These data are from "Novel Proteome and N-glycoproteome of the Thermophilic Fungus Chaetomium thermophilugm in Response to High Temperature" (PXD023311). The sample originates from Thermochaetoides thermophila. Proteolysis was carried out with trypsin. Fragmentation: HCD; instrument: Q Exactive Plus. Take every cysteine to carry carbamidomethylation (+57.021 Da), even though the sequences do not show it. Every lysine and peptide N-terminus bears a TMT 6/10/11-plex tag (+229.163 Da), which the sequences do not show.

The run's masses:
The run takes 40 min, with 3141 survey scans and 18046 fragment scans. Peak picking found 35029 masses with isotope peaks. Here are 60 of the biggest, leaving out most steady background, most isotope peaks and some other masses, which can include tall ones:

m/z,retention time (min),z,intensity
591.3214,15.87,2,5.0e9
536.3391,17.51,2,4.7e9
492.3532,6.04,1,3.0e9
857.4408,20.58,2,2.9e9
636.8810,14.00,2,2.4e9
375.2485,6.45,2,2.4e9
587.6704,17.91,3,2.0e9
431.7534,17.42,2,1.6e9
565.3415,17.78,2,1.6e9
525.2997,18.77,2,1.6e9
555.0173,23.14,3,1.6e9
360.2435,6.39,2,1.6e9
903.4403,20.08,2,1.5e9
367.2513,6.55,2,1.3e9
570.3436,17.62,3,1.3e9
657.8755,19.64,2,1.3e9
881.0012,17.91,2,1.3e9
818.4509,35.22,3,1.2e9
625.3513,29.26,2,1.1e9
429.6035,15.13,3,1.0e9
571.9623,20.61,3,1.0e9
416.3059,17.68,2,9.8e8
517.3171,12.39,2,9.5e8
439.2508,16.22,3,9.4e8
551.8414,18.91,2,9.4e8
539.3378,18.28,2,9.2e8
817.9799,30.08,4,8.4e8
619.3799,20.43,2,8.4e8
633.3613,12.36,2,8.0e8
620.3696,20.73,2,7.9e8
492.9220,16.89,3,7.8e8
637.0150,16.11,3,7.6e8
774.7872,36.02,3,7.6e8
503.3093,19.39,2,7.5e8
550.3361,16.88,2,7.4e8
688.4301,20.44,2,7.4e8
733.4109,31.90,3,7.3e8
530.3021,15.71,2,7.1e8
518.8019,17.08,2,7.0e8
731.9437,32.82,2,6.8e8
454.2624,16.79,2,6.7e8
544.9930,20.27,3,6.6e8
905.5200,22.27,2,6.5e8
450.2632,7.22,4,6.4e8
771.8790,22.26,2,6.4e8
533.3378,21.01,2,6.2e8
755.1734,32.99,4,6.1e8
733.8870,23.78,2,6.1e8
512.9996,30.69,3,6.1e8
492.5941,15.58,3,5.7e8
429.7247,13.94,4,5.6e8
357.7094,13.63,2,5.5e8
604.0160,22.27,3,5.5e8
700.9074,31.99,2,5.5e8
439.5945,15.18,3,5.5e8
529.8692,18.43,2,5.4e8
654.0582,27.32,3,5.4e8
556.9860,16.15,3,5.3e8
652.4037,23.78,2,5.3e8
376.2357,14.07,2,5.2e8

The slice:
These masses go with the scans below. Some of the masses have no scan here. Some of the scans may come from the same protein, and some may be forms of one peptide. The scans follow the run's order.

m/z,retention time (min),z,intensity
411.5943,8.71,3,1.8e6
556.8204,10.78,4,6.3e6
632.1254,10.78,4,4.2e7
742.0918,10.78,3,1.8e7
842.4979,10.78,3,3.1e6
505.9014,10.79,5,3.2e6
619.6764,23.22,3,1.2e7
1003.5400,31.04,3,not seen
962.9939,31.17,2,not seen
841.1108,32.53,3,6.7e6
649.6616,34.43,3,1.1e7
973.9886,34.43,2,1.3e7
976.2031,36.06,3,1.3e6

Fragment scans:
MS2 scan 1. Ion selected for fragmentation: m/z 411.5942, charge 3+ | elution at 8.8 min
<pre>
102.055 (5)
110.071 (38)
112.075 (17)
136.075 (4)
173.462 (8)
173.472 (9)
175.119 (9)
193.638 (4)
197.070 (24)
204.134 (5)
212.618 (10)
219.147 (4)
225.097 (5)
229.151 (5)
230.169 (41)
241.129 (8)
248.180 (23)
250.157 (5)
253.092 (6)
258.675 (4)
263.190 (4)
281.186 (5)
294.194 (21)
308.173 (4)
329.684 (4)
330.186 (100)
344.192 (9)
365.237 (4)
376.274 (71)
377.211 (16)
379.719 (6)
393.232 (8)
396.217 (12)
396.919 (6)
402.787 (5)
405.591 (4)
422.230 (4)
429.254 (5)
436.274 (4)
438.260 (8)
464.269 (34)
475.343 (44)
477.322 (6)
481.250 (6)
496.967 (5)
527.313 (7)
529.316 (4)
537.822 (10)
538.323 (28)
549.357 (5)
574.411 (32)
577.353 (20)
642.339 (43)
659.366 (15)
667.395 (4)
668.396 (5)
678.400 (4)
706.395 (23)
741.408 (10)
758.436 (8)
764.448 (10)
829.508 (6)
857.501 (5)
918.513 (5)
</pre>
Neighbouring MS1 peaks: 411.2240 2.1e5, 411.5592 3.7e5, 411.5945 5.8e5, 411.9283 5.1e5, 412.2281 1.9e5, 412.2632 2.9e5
What each peak is: 193.638 [b1^2], 230.169 [tag ion], 330.186 [b4^2], 376.274 [y1], 379.719 [b5^2], 405.591 [parent-H2O^3], 429.254 [b6^2], 475.343 [y2], 527.313 [b3-NH3], 574.411 [y3], 642.339 [b4-NH3], 659.366 [b4], 741.408 [b5-NH3], 758.436 [b5], 829.508 [a6], 857.501 [b6]
Best candidate: RGTDVVK
Posterior probability: 90%
Protein: L-lactate dehydrogenase (cytochrome) (CTHT_0003700, G0RZP5, Chaetomium thermophilum)

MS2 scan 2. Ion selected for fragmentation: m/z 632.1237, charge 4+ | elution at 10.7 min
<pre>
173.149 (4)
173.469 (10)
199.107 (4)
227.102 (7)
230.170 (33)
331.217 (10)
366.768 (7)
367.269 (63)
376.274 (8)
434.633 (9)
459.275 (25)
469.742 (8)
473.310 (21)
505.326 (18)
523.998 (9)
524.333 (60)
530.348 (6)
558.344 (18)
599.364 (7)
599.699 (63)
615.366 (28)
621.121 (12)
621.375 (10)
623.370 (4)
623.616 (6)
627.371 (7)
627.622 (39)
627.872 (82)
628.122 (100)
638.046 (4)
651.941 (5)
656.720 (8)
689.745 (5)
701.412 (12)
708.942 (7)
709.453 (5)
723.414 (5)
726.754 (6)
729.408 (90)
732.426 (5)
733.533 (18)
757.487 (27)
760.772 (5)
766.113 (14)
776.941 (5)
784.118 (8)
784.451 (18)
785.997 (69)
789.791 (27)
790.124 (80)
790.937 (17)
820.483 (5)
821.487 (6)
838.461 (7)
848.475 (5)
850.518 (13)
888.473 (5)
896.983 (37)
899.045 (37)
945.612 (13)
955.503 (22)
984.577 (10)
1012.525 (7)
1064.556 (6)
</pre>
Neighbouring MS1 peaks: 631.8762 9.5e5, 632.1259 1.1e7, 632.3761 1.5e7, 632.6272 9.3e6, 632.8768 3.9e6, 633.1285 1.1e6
What each peak is: 199.107 [int PE-CO], 227.102 [int PE], 230.170 [tag ion], 331.217 [b1], 367.269 [y2^2], 376.274 [y1], 459.275 [b2], 473.310 [y4^2], 505.326 [y7^3], 524.333 [y8^3], 530.348 [a3], 558.344 [b3], 599.699 [y10^3], 615.366 [b4], 627.622 [parent-H2O^4], 627.872 [parent-NH3^4], 628.122 [parent-NH3^4 13C], 651.941 [y5^2], 656.720 [y12^3], 689.745 [y13^3], 701.412 [a5], 729.408 [b5], 732.426 [y14^3], 733.533 [y2], 757.487 [y7^2], 785.997 [y8^2], 790.937 [b11^2], 850.518 [y9^2], 888.473 [b13-NH3^2], 896.983 [b13^2], 899.045 [y10^2], 945.612 [y4], 955.503 [b7], 984.577 [y12^2], 1012.525 [b8]
Best candidate: TQVGNPEGPNKPN(deam)KK
Posterior probability: 99%
Protein: Fructose-bisphosphate aldolase (CTHT_0050360, G0SD09, Chaetomium thermophilum)

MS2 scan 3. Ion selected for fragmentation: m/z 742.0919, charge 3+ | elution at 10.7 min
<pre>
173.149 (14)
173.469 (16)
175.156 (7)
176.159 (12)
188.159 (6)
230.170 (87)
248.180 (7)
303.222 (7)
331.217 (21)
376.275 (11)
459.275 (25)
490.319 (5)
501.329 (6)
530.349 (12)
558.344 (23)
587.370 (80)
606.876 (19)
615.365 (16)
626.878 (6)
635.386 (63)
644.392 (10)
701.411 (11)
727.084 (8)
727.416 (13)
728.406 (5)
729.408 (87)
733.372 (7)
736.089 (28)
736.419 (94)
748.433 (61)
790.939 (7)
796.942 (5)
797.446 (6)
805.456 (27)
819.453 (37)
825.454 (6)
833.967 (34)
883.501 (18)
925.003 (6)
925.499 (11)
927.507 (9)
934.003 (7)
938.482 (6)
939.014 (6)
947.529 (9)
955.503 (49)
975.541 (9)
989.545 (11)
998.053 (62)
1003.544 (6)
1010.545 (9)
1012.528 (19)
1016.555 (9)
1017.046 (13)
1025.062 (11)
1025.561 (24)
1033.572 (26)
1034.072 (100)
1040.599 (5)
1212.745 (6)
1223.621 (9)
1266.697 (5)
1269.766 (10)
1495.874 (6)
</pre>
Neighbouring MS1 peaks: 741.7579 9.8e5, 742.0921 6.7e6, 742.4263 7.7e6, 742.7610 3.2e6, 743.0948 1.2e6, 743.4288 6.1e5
What each peak is: -
Best candidate: unidentified

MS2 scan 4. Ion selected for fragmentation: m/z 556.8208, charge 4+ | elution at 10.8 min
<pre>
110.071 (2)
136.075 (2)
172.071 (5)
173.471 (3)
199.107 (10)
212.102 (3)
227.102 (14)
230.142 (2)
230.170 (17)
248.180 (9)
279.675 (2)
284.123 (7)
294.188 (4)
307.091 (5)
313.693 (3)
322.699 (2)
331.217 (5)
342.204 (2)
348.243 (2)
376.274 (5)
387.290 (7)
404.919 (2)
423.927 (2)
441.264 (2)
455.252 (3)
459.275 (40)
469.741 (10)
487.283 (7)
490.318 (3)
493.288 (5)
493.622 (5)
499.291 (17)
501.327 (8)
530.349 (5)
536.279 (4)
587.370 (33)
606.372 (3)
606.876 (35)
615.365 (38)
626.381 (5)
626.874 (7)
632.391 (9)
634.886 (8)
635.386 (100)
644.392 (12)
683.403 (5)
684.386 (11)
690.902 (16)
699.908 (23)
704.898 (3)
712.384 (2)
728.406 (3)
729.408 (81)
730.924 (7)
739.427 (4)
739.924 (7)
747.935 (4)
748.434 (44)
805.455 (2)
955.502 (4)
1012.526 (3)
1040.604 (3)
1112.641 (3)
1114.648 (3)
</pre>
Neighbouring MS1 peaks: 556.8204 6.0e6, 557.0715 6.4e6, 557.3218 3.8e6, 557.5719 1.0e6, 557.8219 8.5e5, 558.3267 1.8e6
What each peak is: -
Best candidate: unassigned

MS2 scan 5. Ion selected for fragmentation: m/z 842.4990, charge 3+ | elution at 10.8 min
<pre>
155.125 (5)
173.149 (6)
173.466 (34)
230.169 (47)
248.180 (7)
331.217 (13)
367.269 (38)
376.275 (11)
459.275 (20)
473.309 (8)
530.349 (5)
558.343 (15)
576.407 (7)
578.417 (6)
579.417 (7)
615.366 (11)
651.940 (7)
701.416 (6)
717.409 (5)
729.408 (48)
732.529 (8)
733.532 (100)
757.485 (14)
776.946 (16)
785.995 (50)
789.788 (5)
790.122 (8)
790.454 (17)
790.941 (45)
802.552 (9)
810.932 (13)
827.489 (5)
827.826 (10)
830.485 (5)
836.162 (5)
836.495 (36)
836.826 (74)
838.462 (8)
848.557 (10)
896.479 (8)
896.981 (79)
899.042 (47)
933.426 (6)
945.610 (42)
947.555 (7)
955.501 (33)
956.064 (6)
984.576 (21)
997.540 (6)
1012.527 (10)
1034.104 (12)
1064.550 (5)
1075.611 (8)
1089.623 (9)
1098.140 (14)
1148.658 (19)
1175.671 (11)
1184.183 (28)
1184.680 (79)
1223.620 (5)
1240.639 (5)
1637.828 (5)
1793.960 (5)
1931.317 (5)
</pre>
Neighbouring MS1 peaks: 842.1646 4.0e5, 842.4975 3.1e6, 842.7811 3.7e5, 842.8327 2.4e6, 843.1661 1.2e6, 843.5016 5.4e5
Same neutral mass as scan 2, in a different charge state and at about the same time. Shared peaks include scan 2's y2^2, y4, y4^2, y5^2, y7^2, y8^2, y10^2 and y12^2.
What each peak is: 230.169 [tag ion], 331.217 [b1], 367.269 [y2^2], 376.275 [y1], 459.275 [b2], 473.309 [y4^2], 530.349 [a3], 558.343 [b3], 615.366 [b4], 651.940 [y5^2], 701.416 [a5], 729.408 [b5], 733.532 [y2], 757.485 [y7^2], 785.995 [y8^2], 790.941 [b11^2], 836.495 [parent-H2O^3], 836.826 [parent-NH3^3], 848.557 [y3], 896.981 [b13^2], 899.042 [y10^2], 945.610 [y4], 947.555 [y11-NH3^2], 955.501 [b7], 956.064 [y11^2], 984.576 [y12^2], 1012.527 [b8], 1034.104 [y13^2], 1075.611 [b14^2], 1089.623 [y14-NH3^2], 1098.140 [y14^2], 1223.620 [b10]
Best candidate: TQVGNPEGPNKPN(deam)KK
Posterior probability: 99%
Protein: Fructose-bisphosphate aldolase (CTHT_0050360, G0SD09, Chaetomium thermophilum)

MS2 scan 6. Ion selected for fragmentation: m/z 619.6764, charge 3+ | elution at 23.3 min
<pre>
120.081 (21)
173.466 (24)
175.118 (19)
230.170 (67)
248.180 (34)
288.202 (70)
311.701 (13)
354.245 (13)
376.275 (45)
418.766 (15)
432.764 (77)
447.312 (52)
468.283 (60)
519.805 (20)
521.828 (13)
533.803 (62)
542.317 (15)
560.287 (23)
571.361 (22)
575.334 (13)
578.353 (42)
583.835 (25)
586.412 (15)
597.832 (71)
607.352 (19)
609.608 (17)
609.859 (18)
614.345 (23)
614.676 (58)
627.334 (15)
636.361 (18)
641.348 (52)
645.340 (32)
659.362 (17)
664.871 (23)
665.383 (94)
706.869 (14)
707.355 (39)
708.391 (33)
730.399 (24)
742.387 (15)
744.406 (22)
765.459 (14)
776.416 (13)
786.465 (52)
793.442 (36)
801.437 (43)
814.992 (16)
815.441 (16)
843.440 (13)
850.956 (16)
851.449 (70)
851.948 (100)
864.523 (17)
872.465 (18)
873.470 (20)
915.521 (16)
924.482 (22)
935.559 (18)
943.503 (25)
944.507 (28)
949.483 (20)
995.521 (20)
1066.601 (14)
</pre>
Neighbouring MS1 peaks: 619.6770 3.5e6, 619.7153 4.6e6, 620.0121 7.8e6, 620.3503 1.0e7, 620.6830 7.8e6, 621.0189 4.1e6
What each peak is: 175.118 [y1], 230.170 [tag ion], 288.202 [y2], 627.334 [b4-H2O], 645.340 [b4], 659.362 [y5], 730.399 [y6], 744.406 [b5], 801.437 [y7], 815.441 [b6], 872.465 [b7], 873.470 [b7 13C], 943.503 [b8], 944.507 [b8 13C]
Best candidate: QEASVAGAIAAAHYIR
Posterior probability: 99%
Protein: Fructose-bisphosphate aldolase (CTHT_0050360, G0SD09, Chaetomium thermophilum)

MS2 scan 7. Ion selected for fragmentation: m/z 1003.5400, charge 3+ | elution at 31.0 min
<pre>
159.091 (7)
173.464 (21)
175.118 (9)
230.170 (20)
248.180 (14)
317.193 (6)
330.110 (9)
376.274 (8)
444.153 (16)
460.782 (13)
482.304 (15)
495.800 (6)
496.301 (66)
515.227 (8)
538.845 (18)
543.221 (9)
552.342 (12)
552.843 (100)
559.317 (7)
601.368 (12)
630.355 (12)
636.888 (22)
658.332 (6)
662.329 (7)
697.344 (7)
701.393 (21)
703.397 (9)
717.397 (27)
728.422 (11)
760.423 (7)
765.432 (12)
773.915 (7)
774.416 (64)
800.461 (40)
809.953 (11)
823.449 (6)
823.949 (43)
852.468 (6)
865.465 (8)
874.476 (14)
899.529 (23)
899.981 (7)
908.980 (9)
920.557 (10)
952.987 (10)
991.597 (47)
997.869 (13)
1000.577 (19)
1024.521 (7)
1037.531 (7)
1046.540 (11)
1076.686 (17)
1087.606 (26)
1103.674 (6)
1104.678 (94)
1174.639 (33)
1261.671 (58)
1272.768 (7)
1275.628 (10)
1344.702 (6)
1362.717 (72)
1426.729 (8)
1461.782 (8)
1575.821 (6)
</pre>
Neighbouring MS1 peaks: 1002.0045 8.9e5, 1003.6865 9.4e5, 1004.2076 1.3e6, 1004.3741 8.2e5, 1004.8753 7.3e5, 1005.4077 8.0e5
What each peak is: 175.118 [y1], 230.170 [tag ion], 317.193 [y3], 444.153 [int PACN(deam)], 460.782 [b4^2], 496.301 [b5^2], 543.221 [int PACN(deam)V], 552.843 [b6^2], 559.317 [y5], 601.368 [b7^2], 630.355 [y6], 636.888 [b8^2], 701.393 [y7], 774.416 [b10^2], 800.461 [y8], 823.949 [b11^2], 865.465 [b12-H2O^2], 874.476 [b12^2], 899.529 [y9], 908.980 [b13-H2O^2], 920.557 [b4], 991.597 [b5], 997.869 [parent-NH3^3], 1000.577 [y10], 1046.540 [b16-H2O^2], 1076.686 [a6], 1087.606 [y11], 1104.678 [b6], 1174.639 [y12], 1261.671 [y13], 1272.768 [b8], 1344.702 [y14-H2O], 1362.717 [y14], 1461.782 [y15]
Best candidate: EKGFAIPACN(deam)VTSSSTVVAALEAAR
Posterior probability: 98%
Protein: Fructose-bisphosphate aldolase (CTHT_0050360, G0SD09, Chaetomium thermophilum)

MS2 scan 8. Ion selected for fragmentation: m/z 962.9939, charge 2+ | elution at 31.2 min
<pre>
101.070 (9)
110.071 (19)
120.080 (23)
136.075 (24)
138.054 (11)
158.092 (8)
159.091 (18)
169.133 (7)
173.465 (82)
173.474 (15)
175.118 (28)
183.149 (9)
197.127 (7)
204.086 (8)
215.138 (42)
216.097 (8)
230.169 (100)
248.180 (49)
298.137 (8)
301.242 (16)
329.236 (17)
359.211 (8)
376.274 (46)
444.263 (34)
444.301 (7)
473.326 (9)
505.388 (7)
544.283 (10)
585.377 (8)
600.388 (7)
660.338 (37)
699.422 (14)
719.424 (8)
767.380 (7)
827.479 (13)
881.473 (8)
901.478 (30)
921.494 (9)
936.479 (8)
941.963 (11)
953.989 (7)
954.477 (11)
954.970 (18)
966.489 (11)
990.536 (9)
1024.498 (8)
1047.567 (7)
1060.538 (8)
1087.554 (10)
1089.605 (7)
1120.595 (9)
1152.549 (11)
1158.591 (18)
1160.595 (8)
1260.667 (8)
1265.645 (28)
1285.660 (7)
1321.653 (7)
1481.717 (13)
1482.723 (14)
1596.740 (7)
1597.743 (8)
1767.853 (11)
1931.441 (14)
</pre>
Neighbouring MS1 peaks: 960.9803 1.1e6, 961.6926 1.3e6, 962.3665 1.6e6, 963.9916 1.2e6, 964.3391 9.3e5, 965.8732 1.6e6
What each peak is: 101.070 [immonium Q], 136.075 [immonium Y], 158.092 [y1-NH3], 159.091 [immonium W], 175.118 [y1], 230.169 [tag ion], 301.242 [a1], 329.236 [b1], 444.263 [b2], 660.338 [b4], 767.380 [y6], 901.478 [b6], 953.989 [parent-H2O^2], 954.477 [parent-NH3^2], 954.970 [parent-NH3^2 13C], 1024.498 [y8], 1087.554 [b7], 1152.549 [y9], 1158.591 [b8], 1265.645 [y10], 1321.653 [b9], 1481.717 [y12], 1482.723 [y12 13C], 1596.740 [y13], 1597.743 [y13 13C]
Best candidate: VDTDLQWAYLCGVR
Posterior probability: 99%
Protein: Fructose-bisphosphate aldolase (CTHT_0050360, G0SD09, Chaetomium thermophilum)

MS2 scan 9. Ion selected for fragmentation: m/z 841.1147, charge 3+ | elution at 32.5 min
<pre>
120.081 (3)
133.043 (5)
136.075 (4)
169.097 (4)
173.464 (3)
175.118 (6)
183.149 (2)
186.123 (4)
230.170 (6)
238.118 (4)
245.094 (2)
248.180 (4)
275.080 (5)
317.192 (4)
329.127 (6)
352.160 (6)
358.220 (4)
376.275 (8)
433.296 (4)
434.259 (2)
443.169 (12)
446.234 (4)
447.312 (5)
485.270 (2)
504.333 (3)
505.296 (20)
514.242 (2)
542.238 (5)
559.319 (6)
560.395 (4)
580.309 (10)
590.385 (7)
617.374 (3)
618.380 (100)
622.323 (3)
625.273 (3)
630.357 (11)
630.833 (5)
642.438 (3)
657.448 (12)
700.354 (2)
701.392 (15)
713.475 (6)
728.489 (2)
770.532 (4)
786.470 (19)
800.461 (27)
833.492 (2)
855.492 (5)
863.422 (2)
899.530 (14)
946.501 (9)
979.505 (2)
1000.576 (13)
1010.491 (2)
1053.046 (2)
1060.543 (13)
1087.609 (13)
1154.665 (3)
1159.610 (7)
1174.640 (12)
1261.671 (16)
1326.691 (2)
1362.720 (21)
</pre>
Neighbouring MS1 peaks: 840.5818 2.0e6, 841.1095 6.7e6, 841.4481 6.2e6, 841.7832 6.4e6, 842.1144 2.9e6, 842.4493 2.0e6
Relative to scan 7, this peptide measures about 487.28 Da lighter. The peaks in common include that scan's y7, y8, y9, y10, y11, y12, y13 and y14.
What each peak is: 120.081 [immonium F], 133.043 [immonium C(cam)], 169.097 [int PA], 175.118 [y1], 230.170 [tag ion], 275.080 [int CN], 317.192 [y3], 329.127 [int PAC], 434.259 [b2], 443.169 [int PACN], 446.234 [y4], 505.296 [b3], 542.238 [int PACNV], 559.319 [y5], 590.385 [a4], 618.380 [b4], 630.357 [y6], 701.392 [y7], 786.470 [b6], 800.461 [y8], 899.530 [y9], 946.501 [b7], 1000.576 [y10], 1060.543 [b8], 1087.609 [y11], 1159.610 [b9], 1174.640 [y12], 1261.671 [y13], 1362.720 [y14]
Best candidate: GFAIPACNVTSSSTVVAALEAAR
Posterior probability: 99%
Protein: Fructose-bisphosphate aldolase (CTHT_0050360, G0SD09, Chaetomium thermophilum)

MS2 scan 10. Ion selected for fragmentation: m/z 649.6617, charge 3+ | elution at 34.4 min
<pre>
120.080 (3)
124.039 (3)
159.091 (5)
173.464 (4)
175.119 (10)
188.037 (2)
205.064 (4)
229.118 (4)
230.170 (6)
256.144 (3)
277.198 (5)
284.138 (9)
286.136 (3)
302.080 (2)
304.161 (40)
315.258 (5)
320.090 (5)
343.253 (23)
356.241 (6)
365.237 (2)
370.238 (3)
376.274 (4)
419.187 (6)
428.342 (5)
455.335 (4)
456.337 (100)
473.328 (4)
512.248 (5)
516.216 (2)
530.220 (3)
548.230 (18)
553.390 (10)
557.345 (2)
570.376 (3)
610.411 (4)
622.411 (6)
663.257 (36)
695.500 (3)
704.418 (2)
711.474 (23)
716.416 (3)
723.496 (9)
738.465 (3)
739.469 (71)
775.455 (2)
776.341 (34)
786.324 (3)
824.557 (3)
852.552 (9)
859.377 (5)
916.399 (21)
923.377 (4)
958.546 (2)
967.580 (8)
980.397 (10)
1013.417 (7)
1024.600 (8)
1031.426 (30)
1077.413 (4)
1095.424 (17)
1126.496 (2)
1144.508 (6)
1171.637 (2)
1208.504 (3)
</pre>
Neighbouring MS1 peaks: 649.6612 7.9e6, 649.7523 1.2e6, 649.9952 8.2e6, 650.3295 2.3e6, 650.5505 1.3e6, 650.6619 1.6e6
What each peak is: 159.091 [immonium W], 175.119 [y1], 205.064 [int GM(ox)], 229.118 [int LD], 230.170 [tag ion], 256.144 [int PW-CO], 284.138 [int PW], 304.161 [y2], 315.258 [a1], 320.090 [int DGM(ox)], 343.253 [b1], 419.187 [y3], 428.342 [a2], 456.337 [b2], 512.248 [int PWLD], 530.220 [y4-H2O], 548.230 [y4], 553.390 [b3], 663.257 [y5], 711.474 [a4], 739.469 [b4], 776.341 [y6], 824.557 [a5], 852.552 [b5], 859.377 [y7-CH4SO], 916.399 [y8-CH4SO], 923.377 [y7], 967.580 [b6], 980.397 [y8], 1024.600 [b7], 1031.426 [y9-CH4SO], 1077.413 [y9-H2O], 1095.424 [y9], 1144.508 [y10-CH4SO], 1171.637 [b8], 1208.504 [y10]
Best candidate: LLPWLDGM(ox)LDEDER
Posterior probability: 99%
Protein: Fructose-bisphosphate aldolase (CTHT_0050360, G0SD09, Chaetomium thermophilum)

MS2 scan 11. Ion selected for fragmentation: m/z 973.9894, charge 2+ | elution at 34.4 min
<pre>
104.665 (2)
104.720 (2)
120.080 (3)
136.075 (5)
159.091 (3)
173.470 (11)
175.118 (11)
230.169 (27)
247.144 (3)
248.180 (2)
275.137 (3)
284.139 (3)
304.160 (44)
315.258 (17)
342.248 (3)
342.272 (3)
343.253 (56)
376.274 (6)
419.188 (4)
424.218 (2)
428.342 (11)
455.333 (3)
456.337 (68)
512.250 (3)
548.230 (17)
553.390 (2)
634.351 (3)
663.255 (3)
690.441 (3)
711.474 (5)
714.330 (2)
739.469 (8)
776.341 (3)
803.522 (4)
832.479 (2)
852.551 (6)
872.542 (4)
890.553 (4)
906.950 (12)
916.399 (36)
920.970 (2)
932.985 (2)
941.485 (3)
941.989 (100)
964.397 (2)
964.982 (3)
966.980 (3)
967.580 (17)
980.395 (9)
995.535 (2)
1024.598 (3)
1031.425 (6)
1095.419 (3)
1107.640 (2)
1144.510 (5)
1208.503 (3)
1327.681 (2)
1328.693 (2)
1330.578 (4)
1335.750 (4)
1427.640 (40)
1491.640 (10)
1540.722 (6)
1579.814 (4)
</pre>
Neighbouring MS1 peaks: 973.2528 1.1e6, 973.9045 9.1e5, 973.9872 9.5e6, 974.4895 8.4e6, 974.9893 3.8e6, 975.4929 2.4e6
The same neutral mass as scan 10, in a different charge state and at about the same time. The peaks in common include that scan's y2, y3, y4, y5, y6, y8, y9 and y10.
What each peak is: 159.091 [immonium W], 175.118 [y1], 230.169 [tag ion], 284.139 [int PW], 304.160 [y2], 315.258 [a1], 343.253 [b1], 419.188 [y3], 428.342 [a2], 456.337 [b2], 512.250 [int PWLD], 548.230 [y4], 553.390 [b3], 663.255 [y5], 711.474 [a4], 739.469 [b4], 776.341 [y6], 852.551 [b5], 916.399 [y8-CH4SO], 941.989 [parent-CH4SO^2], 964.982 [parent-H2O^2], 967.580 [b6], 980.395 [y8], 1024.598 [b7], 1031.425 [y9-CH4SO], 1095.419 [y9], 1107.640 [b8-CH4SO], 1144.510 [y10-CH4SO], 1208.503 [y10], 1335.750 [b10-CH4SO], 1427.640 [y12-CH4SO], 1491.640 [y12], 1540.722 [y13-CH4SO], 1579.814 [b12-CH4SO]
Best candidate: LLPWLDGM(ox)LDEDER
Posterior probability: 99%
Protein: Fructose-bisphosphate aldolase (CTHT_0050360, G0SD09, Chaetomium thermophilum)

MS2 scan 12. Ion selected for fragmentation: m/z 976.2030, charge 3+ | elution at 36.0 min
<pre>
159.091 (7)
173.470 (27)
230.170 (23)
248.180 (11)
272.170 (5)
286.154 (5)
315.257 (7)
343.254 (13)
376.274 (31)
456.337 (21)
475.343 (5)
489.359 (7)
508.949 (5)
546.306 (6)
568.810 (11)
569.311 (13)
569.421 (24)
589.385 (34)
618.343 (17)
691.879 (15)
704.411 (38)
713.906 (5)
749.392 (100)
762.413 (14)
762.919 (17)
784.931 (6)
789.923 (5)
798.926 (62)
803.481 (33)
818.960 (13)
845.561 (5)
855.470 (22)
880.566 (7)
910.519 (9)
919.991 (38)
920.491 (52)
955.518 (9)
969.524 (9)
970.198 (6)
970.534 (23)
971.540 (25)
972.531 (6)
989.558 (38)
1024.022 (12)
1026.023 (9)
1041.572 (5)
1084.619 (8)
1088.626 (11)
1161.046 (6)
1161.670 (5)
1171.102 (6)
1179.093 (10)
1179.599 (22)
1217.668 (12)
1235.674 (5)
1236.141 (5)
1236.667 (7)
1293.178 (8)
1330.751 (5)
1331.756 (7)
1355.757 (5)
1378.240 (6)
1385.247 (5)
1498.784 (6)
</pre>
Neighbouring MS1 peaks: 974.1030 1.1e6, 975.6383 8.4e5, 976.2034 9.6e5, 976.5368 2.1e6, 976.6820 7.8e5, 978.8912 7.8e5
What each peak is: 159.091 [immonium W], 230.170 [tag ion], 286.154 [int VW], 376.274 [y1], 475.343 [y2], 568.810 [b5^2], 569.311 [b5^2 13C], 589.385 [y4], 618.343 [b6^2], 691.879 [b7^2], 704.411 [y5], 749.392 [b8^2], 789.923 [b9-H2O^2], 798.926 [b9^2], 803.481 [y6], 855.470 [b10^2], 910.519 [b3], 919.991 [b11^2], 920.491 [b11^2 13C], 969.524 [b12^2], 970.198 [parent-H2O^3], 970.534 [parent-NH3^3], 971.540 [y7-H2O], 972.531 [y7-NH3], 989.558 [y7], 1088.626 [y8], 1217.668 [y9], 1235.674 [b6], 1236.667 [b6 13C], 1330.751 [y10], 1331.756 [y10 13C]
Best candidate: KYCPEVFDVIEVWVDGGVK
Posterior probability: 99%
Protein: L-lactate dehydrogenase (cytochrome) (CTHT_0003700, G0RZP5, Chaetomium thermophilum)

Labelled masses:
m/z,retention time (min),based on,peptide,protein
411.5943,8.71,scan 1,RGTDVVK,L-lactate dehydrogenase (cytochrome) (G0RZP5)
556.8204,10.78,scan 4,unassigned,-
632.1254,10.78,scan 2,TQVGNPEGPNKPN(deam)KK,Fructose-bisphosphate aldolase (G0SD09)
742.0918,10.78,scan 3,unassigned,-
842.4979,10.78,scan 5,TQVGNPEGPNKPN(deam)KK,Fructose-bisphosphate aldolase (G0SD09)
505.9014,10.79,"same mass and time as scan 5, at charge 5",TQVGNPEGPNKPN(deam)KK,Fructose-bisphosphate aldolase (G0SD09)
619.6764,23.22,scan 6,QEASVAGAIAAAHYIR,Fructose-bisphosphate aldolase (G0SD09)
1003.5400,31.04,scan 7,EKGFAIPACN(deam)VTSSSTVVAALEAAR,Fructose-bisphosphate aldolase (G0SD09)
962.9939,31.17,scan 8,VDTDLQWAYLCGVR,Fructose-bisphosphate aldolase (G0SD09)
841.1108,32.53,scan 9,GFAIPACNVTSSSTVVAALEAAR,Fructose-bisphosphate aldolase (G0SD09)
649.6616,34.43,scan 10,LLPWLDGM(ox)LDEDER,Fructose-bisphosphate aldolase (G0SD09)
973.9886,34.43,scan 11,LLPWLDGM(ox)LDEDER,Fructose-bisphosphate aldolase (G0SD09)
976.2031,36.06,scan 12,KYCPEVFDVIEVWVDGGVK,L-lactate dehydrogenase (cytochrome) (G0RZP5)

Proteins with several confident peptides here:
- Scans 1 and 12: 2 peptides of L-lactate dehydrogenase (cytochrome) (CTHT_0003700, G0RZP5, Chaetomium thermophilum). These scans cover residues 429-454 of its 544 residues.
- Scans 2, 5, 6, 7, 8, 9, 10 and 11: 6 peptides of Fructose-bisphosphate aldolase (CTHT_0050360, G0SD09, Chaetomium thermophilum). These scans cover residues 28-52, 82-97, 118-131, 266-279 and 291-305 of its 337 residues.